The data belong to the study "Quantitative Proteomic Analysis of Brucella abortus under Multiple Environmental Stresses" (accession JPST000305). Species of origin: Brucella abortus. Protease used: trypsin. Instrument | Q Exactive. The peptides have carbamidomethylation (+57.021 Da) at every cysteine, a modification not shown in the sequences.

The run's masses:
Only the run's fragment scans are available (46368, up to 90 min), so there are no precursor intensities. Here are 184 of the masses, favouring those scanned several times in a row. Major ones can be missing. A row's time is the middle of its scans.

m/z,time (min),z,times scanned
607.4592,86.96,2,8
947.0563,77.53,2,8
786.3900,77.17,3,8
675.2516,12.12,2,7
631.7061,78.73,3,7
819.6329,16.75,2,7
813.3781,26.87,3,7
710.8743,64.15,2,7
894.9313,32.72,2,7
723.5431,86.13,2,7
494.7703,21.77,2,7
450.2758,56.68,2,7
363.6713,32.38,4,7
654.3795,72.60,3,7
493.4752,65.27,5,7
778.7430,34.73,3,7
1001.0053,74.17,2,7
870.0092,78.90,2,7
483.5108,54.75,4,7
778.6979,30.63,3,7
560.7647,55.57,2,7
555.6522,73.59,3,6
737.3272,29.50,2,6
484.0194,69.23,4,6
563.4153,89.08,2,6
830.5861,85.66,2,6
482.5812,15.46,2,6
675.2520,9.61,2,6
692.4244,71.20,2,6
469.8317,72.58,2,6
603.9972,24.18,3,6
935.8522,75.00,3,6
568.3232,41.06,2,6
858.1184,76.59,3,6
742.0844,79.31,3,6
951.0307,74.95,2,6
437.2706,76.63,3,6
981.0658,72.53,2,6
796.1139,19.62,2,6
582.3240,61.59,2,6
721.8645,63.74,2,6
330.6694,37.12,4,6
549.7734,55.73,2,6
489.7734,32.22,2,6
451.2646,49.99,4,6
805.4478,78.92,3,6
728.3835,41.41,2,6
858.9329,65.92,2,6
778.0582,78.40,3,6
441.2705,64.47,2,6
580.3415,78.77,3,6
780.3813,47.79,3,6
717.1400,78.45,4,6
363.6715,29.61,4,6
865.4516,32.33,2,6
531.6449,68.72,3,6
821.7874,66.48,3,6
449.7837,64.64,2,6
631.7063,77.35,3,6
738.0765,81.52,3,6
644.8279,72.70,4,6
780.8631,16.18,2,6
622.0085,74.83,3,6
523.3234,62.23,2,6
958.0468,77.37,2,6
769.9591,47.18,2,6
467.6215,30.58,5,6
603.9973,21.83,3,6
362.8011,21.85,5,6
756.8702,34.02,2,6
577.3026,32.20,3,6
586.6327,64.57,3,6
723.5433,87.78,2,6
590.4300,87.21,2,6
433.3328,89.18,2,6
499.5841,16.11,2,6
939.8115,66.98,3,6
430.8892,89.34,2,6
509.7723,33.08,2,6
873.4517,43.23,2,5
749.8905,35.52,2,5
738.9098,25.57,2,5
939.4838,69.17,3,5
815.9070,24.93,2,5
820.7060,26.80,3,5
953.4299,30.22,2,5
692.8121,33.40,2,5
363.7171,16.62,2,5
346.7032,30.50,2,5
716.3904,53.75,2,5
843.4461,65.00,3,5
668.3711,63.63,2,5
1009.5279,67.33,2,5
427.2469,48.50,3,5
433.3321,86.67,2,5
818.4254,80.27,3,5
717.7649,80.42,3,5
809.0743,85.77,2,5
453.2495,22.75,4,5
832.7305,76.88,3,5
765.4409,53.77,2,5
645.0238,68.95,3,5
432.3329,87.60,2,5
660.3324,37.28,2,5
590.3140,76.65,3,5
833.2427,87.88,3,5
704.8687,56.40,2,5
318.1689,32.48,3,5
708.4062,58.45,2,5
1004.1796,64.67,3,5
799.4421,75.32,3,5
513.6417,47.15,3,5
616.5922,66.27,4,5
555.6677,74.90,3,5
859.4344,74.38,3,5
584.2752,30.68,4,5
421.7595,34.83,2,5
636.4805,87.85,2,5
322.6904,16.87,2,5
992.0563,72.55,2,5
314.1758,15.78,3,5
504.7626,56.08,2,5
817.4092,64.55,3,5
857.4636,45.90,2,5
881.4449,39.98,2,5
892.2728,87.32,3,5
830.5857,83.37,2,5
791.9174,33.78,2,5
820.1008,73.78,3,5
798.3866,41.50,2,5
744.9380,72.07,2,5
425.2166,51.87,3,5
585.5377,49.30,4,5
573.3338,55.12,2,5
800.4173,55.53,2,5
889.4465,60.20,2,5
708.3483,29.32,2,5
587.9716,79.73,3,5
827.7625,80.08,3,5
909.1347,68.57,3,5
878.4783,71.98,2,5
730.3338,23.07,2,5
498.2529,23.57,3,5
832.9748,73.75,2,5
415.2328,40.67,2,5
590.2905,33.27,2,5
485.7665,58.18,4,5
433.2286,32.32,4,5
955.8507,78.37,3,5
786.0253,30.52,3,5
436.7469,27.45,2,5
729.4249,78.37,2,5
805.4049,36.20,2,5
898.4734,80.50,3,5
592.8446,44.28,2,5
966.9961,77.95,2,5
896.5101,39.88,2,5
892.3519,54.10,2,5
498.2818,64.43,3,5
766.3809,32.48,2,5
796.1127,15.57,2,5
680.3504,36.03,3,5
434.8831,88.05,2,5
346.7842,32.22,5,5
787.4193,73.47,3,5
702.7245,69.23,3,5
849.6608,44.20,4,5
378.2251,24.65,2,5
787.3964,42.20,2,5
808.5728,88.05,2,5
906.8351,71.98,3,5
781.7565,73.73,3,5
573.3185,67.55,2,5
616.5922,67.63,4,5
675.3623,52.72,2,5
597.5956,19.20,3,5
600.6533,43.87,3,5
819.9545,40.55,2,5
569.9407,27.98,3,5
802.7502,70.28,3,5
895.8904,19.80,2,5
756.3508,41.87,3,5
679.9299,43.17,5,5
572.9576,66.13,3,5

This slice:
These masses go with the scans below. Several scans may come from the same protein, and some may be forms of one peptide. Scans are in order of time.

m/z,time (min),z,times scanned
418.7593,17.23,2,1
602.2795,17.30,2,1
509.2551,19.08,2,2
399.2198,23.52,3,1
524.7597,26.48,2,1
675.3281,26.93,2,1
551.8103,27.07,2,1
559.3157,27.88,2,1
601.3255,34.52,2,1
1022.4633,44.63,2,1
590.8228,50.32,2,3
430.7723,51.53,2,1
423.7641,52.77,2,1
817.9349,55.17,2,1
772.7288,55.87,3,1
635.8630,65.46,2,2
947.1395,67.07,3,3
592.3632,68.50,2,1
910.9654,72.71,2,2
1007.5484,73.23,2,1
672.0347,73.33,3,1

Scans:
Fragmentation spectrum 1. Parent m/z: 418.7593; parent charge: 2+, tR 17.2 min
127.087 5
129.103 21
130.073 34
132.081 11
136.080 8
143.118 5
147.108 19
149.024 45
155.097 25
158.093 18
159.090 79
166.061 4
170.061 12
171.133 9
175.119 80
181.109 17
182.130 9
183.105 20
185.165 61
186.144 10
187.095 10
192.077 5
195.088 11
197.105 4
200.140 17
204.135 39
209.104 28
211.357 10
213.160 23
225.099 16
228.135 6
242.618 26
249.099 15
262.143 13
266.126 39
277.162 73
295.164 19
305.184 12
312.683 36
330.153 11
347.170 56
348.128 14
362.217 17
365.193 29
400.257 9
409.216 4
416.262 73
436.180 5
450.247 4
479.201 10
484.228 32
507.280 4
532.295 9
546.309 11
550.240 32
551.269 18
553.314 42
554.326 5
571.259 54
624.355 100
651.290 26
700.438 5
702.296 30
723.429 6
Suggested sequence: LVAHGLAR
Assignment confidence: 99%
From: D-alanine--D-alanine ligase (ddlA, Q57CM4)
Peak labels: 175.12 = y1; 416.26 = y4; 277.16 = y5^2; 624.36 = y6; 312.68 = y6^2; 723.43 = y7; 362.22 = y7^2; 213.16 = b2; 158.09 = y1-NH3; 185.17 = a2; 266.13 = int AHG; 365.19 = int VAHG

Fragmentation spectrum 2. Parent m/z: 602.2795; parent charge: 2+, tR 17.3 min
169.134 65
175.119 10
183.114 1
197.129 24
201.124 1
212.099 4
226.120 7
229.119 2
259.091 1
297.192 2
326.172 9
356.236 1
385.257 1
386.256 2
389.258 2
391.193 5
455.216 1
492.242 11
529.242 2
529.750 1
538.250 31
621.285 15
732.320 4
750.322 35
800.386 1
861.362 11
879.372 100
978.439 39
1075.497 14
Suggested sequence: GAPVEEETSER
Assignment confidence: 99%
From: Pseudouridine synthase (BruAb2_0201, Q579N9)
Peak labels: 175.12 = y1; 391.19 = y3; 492.24 = y4; 621.29 = y5; 750.32 = y6; 879.37 = y7; 978.44 = y8; 1075.50 = y9; 538.25 = y9^2; 226.12 = b3; 732.32 = y6-H2O; 861.36 = y7-H2O; 529.24 = y9-H2O^2; 169.13 = int PV-CO; 197.13 = int PV; 201.12 = int VE-CO; 229.12 = int VE; 259.09 = int EE; 326.17 = int PVE; 455.22 = int PVEE

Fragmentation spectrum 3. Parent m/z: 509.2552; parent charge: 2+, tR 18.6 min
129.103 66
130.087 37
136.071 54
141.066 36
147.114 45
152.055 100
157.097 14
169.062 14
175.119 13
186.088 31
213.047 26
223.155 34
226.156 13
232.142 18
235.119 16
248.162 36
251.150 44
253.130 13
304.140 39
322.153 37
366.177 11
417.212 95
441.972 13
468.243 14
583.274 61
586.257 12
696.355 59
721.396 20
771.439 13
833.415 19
Suggested sequence: SPHLN[+0.9840]GYTK
Assignment confidence: 98%
From: LPS export ABC transporter periplasmic protein LptC (BruAb1_0151, Q57FM1)
Peak labels: 147.11 = y1; 248.16 = y2; 468.24 = y4; 583.27 = y5; 696.36 = y6; 833.42 = y7; 417.21 = y7^2; 322.15 = b3; 304.14 = b6^2; 129.10 = y1-H2O; 130.09 = y1-NH3; 157.10 = a2; 223.16 = int HL-CO; 235.12 = int PH; 251.15 = int HL; 366.18 = int HLN[+0.9840]

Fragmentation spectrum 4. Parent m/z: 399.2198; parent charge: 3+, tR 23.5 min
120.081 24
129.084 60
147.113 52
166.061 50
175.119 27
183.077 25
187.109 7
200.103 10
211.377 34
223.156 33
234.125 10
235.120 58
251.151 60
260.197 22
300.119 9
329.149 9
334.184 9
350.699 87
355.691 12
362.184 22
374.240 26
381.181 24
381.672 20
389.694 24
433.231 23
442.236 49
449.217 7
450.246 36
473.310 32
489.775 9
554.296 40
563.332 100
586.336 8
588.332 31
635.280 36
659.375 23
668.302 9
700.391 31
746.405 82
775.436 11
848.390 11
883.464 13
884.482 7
Suggested sequence: AQLHSADVNLK
Assignment confidence: 99%
From: LPS export ABC transporter periplasmic protein LptC (BruAb1_0151, Q57FM1)
Peak labels: 147.11 = y1; 260.20 = y2; 374.24 = y3; 473.31 = y4; 588.33 = y5; 659.38 = y6; 746.41 = y7; 883.46 = y8; 442.24 = y8^2; 200.10 = b2; 450.25 = b4; 433.23 = y8-H2O^2; 489.78 = y9-H2O^2; 554.30 = y10-NH3^2; 183.08 = b2-NH3; 329.15 = int DVN

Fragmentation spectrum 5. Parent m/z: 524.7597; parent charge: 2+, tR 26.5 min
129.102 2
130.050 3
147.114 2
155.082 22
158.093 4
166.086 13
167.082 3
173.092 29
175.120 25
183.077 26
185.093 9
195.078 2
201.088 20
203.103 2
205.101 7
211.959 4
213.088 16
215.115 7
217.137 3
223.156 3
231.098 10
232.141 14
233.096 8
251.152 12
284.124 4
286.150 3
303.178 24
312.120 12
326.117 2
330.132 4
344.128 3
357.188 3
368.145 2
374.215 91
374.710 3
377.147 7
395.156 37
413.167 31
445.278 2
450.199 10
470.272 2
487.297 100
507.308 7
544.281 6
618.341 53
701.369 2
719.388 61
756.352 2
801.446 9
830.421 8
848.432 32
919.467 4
Suggested sequence: EAETMIAAGR
Assignment confidence: 99%
From: Pseudouridine synthase (BruAb2_0201, Q579N9)
Peak labels: 175.12 = y1; 232.14 = y2; 303.18 = y3; 374.22 = y4; 487.30 = y5; 618.34 = y6; 719.39 = y7; 848.43 = y8; 919.47 = y9; 201.09 = b2; 330.13 = b3; 158.09 = y1-NH3; 215.12 = y2-NH3; 286.15 = y3-NH3; 357.19 = y4-NH3; 470.27 = y5-NH3; 830.42 = y8-H2O; 183.08 = b2-H2O; 312.12 = b3-H2O; 413.17 = b4-H2O; 173.09 = a2; 203.10 = int ET-CO; 205.10 = int TM-CO; 213.09 = int ET-H2O; 231.10 = int ET; 233.10 = int TM

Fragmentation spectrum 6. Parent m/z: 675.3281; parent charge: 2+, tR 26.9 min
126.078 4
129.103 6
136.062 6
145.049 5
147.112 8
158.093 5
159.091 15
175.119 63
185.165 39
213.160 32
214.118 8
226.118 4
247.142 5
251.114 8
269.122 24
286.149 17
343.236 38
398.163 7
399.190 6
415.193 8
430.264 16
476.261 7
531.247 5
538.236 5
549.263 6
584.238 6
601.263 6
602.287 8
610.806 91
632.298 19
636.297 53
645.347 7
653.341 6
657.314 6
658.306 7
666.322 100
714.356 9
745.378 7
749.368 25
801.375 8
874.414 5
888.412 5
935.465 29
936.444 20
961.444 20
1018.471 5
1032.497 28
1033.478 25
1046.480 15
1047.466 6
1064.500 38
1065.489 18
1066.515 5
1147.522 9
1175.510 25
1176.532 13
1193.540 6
Suggested sequence: EREWISSTGER
Assignment confidence: 99%
From: Pseudouridine synthase (BruAb2_0201, Q579N9)
Peak labels: 175.12 = y1; 549.26 = y5; 636.30 = y6; 749.37 = y7; 935.47 = y8; 1064.50 = y9; 610.81 = y10^2; 286.15 = b2; 415.19 = b3; 601.26 = b4; 714.36 = b5; 801.38 = b6; 888.41 = b7; 1046.48 = b9; 1175.51 = b10; 158.09 = y1-NH3; 531.25 = y5-H2O; 1047.47 = y9-NH3; 602.29 = y10-NH3^2; 269.12 = b2-NH3; 398.16 = b3-NH3; 584.24 = b4-NH3; 666.32 = parent-H2O^2; 159.09 = Imm-W

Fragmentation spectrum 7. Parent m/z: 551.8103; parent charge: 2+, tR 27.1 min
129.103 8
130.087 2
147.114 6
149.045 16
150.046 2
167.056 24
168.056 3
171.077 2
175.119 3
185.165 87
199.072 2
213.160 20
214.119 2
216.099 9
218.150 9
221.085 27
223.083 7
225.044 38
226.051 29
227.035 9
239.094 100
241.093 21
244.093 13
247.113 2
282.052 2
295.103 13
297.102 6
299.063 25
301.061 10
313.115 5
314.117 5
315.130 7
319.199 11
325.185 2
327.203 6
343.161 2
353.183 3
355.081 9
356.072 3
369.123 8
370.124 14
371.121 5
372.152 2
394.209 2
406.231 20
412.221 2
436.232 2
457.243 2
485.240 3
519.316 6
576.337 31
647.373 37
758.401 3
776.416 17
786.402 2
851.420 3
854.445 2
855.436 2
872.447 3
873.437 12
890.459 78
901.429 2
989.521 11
Suggested sequence: LVNEAGLSTAK
Assignment confidence: 99%
From: D-alanine--D-alanine ligase (ddlA, Q57CM4)
Peak labels: 147.11 = y1; 218.15 = y2; 319.20 = y3; 406.23 = y4; 519.32 = y5; 576.34 = y6; 647.37 = y7; 776.42 = y8; 890.46 = y9; 989.52 = y10; 213.16 = b2; 327.20 = b3; 129.10 = y1-H2O; 130.09 = y1-NH3; 758.40 = y8-H2O; 872.45 = y9-H2O; 873.44 = y9-NH3; 185.17 = a2; 214.12 = int VN; 216.10 = int NE-CO; 244.09 = int NE; 315.13 = int NEA; 343.16 = int VNE; 372.15 = int NEAG

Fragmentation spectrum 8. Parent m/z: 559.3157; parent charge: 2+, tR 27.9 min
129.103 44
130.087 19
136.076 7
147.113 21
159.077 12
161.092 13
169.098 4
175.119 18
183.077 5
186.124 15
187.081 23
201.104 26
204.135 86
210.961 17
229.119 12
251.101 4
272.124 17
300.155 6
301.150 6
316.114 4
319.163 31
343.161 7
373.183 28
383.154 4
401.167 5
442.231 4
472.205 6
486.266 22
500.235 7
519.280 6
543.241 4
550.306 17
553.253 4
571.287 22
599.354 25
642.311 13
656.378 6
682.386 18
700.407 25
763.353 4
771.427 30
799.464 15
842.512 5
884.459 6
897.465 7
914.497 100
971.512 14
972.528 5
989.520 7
Suggested sequence: RTDIITVDGK
Assignment confidence: 99%
From: Pseudouridine synthase (BruAb2_0201, Q579N9)
Peak labels: 147.11 = y1; 204.14 = y2; 319.16 = y3; 519.28 = y5; 373.18 = b3; 486.27 = b4; 599.35 = b5; 700.41 = b6; 799.46 = b7; 914.50 = b8; 971.51 = b9; 129.10 = y1-H2O; 130.09 = y1-NH3; 186.12 = y2-H2O; 301.15 = y3-H2O; 682.39 = b6-H2O; 897.47 = b8-NH3; 550.31 = parent-H2O^2; 229.12 = int DI; 272.12 = int VDG

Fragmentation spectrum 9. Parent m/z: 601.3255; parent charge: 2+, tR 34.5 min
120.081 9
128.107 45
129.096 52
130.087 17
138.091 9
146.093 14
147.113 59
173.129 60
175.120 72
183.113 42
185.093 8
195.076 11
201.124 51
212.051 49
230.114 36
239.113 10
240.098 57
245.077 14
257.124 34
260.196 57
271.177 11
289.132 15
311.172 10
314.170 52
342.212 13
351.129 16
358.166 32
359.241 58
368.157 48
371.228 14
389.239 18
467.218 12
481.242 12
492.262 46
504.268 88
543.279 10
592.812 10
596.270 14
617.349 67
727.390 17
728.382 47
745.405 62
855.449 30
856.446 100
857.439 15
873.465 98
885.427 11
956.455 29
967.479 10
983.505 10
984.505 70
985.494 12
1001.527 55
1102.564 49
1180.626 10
Suggested sequence: VTQQQLDELK
Assignment confidence: 99%
From: Pseudouridine synthase (BruAb2_0201, Q579N9)
Peak labels: 147.11 = y1; 260.20 = y2; 389.24 = y3; 504.27 = y4; 617.35 = y5; 745.41 = y6; 873.47 = y7; 1001.53 = y8; 1102.56 = y9; 201.12 = b2; 130.09 = y1-NH3; 371.23 = y3-H2O; 727.39 = y6-H2O; 728.38 = y6-NH3; 855.45 = y7-H2O; 856.45 = y7-NH3; 983.51 = y8-H2O; 984.51 = y8-NH3; 492.26 = y8-H2O^2; 543.28 = y9-NH3^2; 183.11 = b2-H2O; 311.17 = b3-H2O; 173.13 = a2; 592.81 = parent-NH3^2; 230.11 = int TQ; 245.08 = int DE; 257.12 = int QQ

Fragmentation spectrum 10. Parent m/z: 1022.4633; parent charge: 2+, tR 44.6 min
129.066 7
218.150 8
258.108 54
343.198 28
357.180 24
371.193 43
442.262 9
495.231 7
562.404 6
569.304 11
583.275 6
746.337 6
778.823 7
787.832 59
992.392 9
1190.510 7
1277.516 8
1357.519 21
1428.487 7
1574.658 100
Suggested sequence: AGEIVPAESHCFYSYDAK
Assignment confidence: 99%
From: D-alanine--D-alanine ligase (ddlA, Q57CM4)
Peak labels: 218.15 = y2; 583.28 = y5; 746.34 = y6; 1277.52 = y10; 1574.66 = y13; 787.83 = y13^2; 129.07 = b2; 258.11 = b3; 371.19 = b4; 778.82 = y13-H2O^2; 343.20 = a4

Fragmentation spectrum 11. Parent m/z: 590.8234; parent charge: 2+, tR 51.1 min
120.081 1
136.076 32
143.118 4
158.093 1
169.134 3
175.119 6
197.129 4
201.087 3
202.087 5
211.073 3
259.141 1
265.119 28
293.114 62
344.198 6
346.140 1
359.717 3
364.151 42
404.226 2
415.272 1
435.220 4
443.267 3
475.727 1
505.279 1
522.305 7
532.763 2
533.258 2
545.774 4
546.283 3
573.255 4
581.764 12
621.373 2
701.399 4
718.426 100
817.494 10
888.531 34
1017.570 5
Suggested sequence: YEAVPVFVTR
Assignment confidence: 99%
From: D-alanine--D-alanine ligase (ddlA, Q57CM4)
Peak labels: 175.12 = y1; 522.31 = y4; 621.37 = y5; 718.43 = y6; 359.72 = y6^2; 817.49 = y7; 888.53 = y8; 1017.57 = y9; 293.11 = b2; 364.15 = b3; 158.09 = y1-NH3; 259.14 = y2-NH3; 505.28 = y4-NH3; 701.40 = y6-NH3; 346.14 = b3-H2O; 265.12 = a2; 169.13 = int VP-CO; 197.13 = int VP; 201.09 = int EA; 344.20 = int PVF; 443.27 = int VPVF; 120.08 = Imm-F; 136.08 = Imm-Y

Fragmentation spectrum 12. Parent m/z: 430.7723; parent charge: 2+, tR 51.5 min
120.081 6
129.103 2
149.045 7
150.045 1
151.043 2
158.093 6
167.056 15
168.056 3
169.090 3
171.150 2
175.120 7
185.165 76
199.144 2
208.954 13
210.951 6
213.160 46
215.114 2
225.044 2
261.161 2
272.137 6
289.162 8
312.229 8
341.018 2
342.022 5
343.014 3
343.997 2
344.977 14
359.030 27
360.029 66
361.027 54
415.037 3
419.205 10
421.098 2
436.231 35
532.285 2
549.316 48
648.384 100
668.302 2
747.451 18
Suggested sequence: IVVLFGGR
Assignment confidence: 99%
From: D-alanine--D-alanine ligase (ddlA, Q57CM4)
Peak labels: 175.12 = y1; 289.16 = y3; 436.23 = y4; 549.32 = y5; 648.38 = y6; 747.45 = y7; 213.16 = b2; 312.23 = b3; 158.09 = y1-NH3; 215.11 = y2-NH3; 272.14 = y3-NH3; 419.21 = y4-NH3; 532.29 = y5-NH3; 185.17 = a2; 171.15 = int VV-CO; 199.14 = int VV; 261.16 = int LF; 120.08 = Imm-F

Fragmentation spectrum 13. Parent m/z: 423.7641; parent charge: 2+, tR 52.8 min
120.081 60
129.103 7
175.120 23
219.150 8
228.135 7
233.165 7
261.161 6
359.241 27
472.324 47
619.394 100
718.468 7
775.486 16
Suggested sequence: AGVFLLAR
Assignment confidence: 99%
From: Monovalent cation/proton antiporter, MnhA/PhaA subunit (BruAb2_0722, Q577Q6)
Peak labels: 175.12 = y1; 359.24 = y3; 472.32 = y4; 619.39 = y5; 718.47 = y6; 775.49 = y7; 228.14 = b3; 233.17 = int FL-CO; 261.16 = int FL; 120.08 = Imm-F

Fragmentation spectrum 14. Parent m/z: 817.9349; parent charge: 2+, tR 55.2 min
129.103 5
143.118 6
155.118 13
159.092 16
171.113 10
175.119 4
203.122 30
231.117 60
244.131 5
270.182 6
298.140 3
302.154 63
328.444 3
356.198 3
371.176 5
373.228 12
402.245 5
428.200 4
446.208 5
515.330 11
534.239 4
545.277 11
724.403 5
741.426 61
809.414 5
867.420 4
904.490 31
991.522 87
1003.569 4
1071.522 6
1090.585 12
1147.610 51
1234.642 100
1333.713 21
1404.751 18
Suggested sequence: VMAVSGVSYPEIINR
Assignment confidence: 99%
From: D-alanine--D-alanine ligase (ddlA, Q57CM4)
Peak labels: 175.12 = y1; 402.25 = y3; 515.33 = y4; 741.43 = y6; 904.49 = y7; 991.52 = y8; 1090.59 = y9; 1147.61 = y10; 1234.64 = y11; 1333.71 = y12; 1404.75 = y13; 231.12 = b2; 302.15 = b3; 545.28 = b6; 724.40 = y6-NH3; 203.12 = a2; 809.41 = parent-NH3^2; 143.12 = int AV-CO; 171.11 = int AV; 244.13 = int VSG

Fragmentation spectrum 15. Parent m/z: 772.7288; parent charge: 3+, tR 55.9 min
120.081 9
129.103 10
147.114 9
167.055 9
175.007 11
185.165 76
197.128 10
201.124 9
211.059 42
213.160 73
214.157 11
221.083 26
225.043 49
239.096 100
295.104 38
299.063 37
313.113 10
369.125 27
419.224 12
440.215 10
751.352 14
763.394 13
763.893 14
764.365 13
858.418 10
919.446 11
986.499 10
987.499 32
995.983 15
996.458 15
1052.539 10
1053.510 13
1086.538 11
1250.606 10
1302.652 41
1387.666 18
Suggested sequence: VLIFENNVHMTVDGNTLSANK
Assignment confidence: 90%
From: LPS export ABC transporter periplasmic protein LptC (BruAb1_0151, Q57FM1)
Peak labels: 147.11 = y1; 419.22 = y4; 919.45 = y9; 1250.61 = y12; 1387.67 = y13; 995.98 = y18^2; 213.16 = b2; 129.10 = y1-H2O; 185.17 = a2; 120.08 = Imm-F

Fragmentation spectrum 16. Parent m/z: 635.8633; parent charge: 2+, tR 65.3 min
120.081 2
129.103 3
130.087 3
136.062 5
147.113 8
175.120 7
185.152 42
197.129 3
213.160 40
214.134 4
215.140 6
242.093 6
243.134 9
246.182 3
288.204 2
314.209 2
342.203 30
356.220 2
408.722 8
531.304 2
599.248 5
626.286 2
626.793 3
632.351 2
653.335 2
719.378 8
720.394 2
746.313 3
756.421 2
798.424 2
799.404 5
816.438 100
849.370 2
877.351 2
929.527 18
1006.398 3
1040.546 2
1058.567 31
Suggested sequence: VLELPSTGWLR
Assignment confidence: 99%
From: Pseudouridine synthase (BruAb2_0201, Q579N9)
Peak labels: 175.12 = y1; 288.20 = y2; 531.30 = y4; 632.35 = y5; 816.44 = y7; 408.72 = y7^2; 929.53 = y8; 1058.57 = y9; 213.16 = b2; 342.20 = b3; 798.42 = y7-H2O; 799.40 = y7-NH3; 1040.55 = y9-H2O; 314.21 = a3; 215.14 = int LE-CO; 243.13 = int LE; 356.22 = int LEL

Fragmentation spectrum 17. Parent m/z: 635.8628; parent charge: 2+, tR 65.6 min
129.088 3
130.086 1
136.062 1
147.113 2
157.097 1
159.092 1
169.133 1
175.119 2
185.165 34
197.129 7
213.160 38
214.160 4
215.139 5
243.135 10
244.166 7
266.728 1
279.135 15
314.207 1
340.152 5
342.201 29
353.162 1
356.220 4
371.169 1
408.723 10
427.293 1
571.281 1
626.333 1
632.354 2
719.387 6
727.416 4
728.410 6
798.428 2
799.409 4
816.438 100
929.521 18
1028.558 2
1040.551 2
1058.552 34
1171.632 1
Same precursor as scan 16 and at about the same time. The peaks in common include that scan's b2, b3, y1, y5, y7, y7^2, y8 and y9.
Suggested sequence: VLELPSTGWLR
Assignment confidence: 99%
From: Pseudouridine synthase (BruAb2_0201, Q579N9)
Peak labels: 175.12 = y1; 632.35 = y5; 719.39 = y6; 816.44 = y7; 408.72 = y7^2; 929.52 = y8; 1058.55 = y9; 213.16 = b2; 342.20 = b3; 798.43 = y7-H2O; 799.41 = y7-NH3; 1040.55 = y9-H2O; 185.17 = a2; 314.21 = a3; 215.14 = int LE-CO; 243.14 = int LE; 356.22 = int LEL; 159.09 = Imm-W

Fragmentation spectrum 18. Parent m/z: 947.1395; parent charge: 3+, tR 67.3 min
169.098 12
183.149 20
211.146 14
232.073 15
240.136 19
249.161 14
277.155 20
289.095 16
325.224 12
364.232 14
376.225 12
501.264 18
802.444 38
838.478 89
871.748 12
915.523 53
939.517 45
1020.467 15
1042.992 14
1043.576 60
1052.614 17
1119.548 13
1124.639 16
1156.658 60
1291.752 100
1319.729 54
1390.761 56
Suggested sequence: unknown

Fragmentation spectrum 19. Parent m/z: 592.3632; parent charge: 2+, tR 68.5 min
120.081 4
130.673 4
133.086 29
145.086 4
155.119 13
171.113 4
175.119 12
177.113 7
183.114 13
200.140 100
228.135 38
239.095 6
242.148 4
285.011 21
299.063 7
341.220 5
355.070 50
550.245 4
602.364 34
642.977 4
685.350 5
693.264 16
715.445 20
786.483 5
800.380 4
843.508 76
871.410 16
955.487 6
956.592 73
Suggested sequence: NILGALGLTVGR
Assignment confidence: 99%
From: Pseudouridine synthase (BruAb2_0201, Q579N9)
Peak labels: 175.12 = y1; 602.36 = y6; 715.45 = y7; 786.48 = y8; 843.51 = y9; 956.59 = y10; 228.14 = b2; 341.22 = b3; 200.14 = a2; 171.11 = int LG

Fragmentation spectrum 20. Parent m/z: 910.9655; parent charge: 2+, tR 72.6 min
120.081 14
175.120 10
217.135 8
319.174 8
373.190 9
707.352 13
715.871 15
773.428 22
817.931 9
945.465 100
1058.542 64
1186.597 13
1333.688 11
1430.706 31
Suggested sequence: VSFGPFQLGDLEEGAVR
Assignment confidence: 90%
From: Pseudouridine synthase (BruAb2_0201, Q579N9)
Peak labels: 175.12 = y1; 773.43 = y7; 945.47 = y9; 1058.54 = y10; 1186.60 = y11; 1333.69 = y12; 1430.71 = y13; 715.87 = y13^2; 707.35 = y13-NH3^2; 373.19 = b4-H2O; 120.08 = Imm-F

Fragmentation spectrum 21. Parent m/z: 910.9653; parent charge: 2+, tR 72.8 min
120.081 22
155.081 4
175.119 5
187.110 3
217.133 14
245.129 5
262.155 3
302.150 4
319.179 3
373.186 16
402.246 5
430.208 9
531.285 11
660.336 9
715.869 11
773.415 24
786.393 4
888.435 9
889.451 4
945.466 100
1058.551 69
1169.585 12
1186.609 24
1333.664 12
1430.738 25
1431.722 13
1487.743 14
Same precursor as scan 20 and at about the same time. The peaks in common include scan 20's y1, y7, y9, y10, y11, y12 and y13^2.
Suggested sequence: VSFGPFQLGDLEEGAVR
Assignment confidence: 99%
From: Pseudouridine synthase (BruAb2_0201, Q579N9)
Peak labels: 175.12 = y1; 402.25 = y4; 531.29 = y5; 660.34 = y6; 773.42 = y7; 888.44 = y8; 945.47 = y9; 1058.55 = y10; 1186.61 = y11; 1333.66 = y12; 1430.74 = y13; 715.87 = y13^2; 1487.74 = y14; 187.11 = b2; 1169.59 = y11-NH3; 373.19 = b4-H2O; 155.08 = int GP; 217.13 = int PF-CO; 245.13 = int PF; 302.15 = int FGP; 430.21 = int GPFQ; 120.08 = Imm-F

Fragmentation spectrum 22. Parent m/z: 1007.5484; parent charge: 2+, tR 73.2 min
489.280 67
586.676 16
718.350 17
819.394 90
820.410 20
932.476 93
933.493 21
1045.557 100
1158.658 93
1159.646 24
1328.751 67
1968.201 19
Suggested sequence: LDINTEGLLLLTNDGGLSR
Assignment confidence: 90%
From: Pseudouridine synthase (BruAb2_0201, Q579N9)
Peak labels: 489.28 = y5; 718.35 = y7; 819.39 = y8; 932.48 = y9; 1045.56 = y10; 1158.66 = y11; 1328.75 = y13

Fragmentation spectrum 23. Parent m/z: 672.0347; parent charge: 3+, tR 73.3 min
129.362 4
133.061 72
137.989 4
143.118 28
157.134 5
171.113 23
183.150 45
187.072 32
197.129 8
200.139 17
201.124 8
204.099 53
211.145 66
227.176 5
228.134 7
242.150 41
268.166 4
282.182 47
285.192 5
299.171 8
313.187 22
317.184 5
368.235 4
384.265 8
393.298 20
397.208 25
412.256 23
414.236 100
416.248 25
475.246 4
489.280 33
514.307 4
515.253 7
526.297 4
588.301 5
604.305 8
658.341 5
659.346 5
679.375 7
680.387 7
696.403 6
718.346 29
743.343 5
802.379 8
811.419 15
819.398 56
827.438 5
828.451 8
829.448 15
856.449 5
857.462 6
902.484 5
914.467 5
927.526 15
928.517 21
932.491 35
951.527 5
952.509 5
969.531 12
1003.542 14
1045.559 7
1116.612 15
Same neutral mass as scan 22, in a different charge state and at about the same time. Recurring here: that scan's y5, y7, y8, y9 and y10.
Suggested sequence: LDINTEGLLLLTNDGGLSR
Assignment confidence: 90%
From: Pseudouridine synthase (BruAb2_0201, Q579N9)
Peak labels: 489.28 = y5; 604.31 = y6; 718.35 = y7; 819.40 = y8; 932.49 = y9; 1045.56 = y10; 743.34 = b7; 856.45 = b8; 969.53 = b9; 802.38 = y8-NH3; 914.47 = y9-H2O; 951.53 = b9-H2O; 952.51 = b9-NH3; 201.12 = a2; 828.45 = a8; 228.13 = int GGL

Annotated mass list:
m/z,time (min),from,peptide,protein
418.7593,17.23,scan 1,LVAHGLAR,ddlA
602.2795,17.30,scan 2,GAPVEEETSER,Pseudouridine synthase (Q579N9)
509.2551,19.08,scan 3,SPHLN[+0.9840]GYTK,LPS export ABC transporter periplasmic protein LptC (Q57FM1)
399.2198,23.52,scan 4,AQLHSADVNLK,LPS export ABC transporter periplasmic protein LptC (Q57FM1)
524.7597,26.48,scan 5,EAETMIAAGR,Pseudouridine synthase (Q579N9)
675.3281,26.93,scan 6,EREWISSTGER,Pseudouridine synthase (Q579N9)
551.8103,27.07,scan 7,LVNEAGLSTAK,ddlA
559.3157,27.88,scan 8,RTDIITVDGK,Pseudouridine synthase (Q579N9)
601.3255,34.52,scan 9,VTQQQLDELK,Pseudouridine synthase (Q579N9)
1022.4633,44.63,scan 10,AGEIVPAESHCFYSYDAK,ddlA
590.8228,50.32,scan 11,YEAVPVFVTR,ddlA
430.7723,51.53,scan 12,IVVLFGGR,ddlA
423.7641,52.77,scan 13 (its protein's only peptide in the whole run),AGVFLLAR,"Monovalent cation/proton antiporter, MnhA/PhaA subunit (Q577Q6) (rests on one peptide)"
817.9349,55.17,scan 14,VMAVSGVSYPEIINR,ddlA
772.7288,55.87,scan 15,VLIFENNVHMTVDGNTLSANK,LPS export ABC transporter periplasmic protein LptC (Q57FM1)
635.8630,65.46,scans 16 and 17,VLELPSTGWLR,Pseudouridine synthase (Q579N9)
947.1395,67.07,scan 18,unknown,-
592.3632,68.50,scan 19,NILGALGLTVGR,Pseudouridine synthase (Q579N9)
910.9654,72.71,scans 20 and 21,VSFGPFQLGDLEEGAVR,Pseudouridine synthase (Q579N9)
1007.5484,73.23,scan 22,LDINTEGLLLLTNDGGLSR,Pseudouridine synthase (Q579N9)
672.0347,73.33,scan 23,LDINTEGLLLLTNDGGLSR,Pseudouridine synthase (Q579N9)

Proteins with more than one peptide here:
- Scans 1, 7, 10, 11, 12 and 14: 6 peptides of D-alanine--D-alanine ligase (ddlA, Q57CM4). These scans cover residues 8-15, 38-47, 143-153, 240-257 and 329-351 of its 353 residues.
- Scans 2, 5, 6, 8, 9, 16, 17, 19, 20, 21, 22 and 23: 9 peptides of Pseudouridine synthase (BruAb2_0201, Q579N9). These scans cover residues 65-75, 90-99, 116-125, 174-203, 213-222, 263-274, 278-294 and 355-365 of its 581 residues.
- Scans 3, 4 and 15: 3 peptides of LPS export ABC transporter periplasmic protein LptC (BruAb1_0151, Q57FM1). These scans cover residues 71-79, 150-160 and 192-212 of its 217 residues.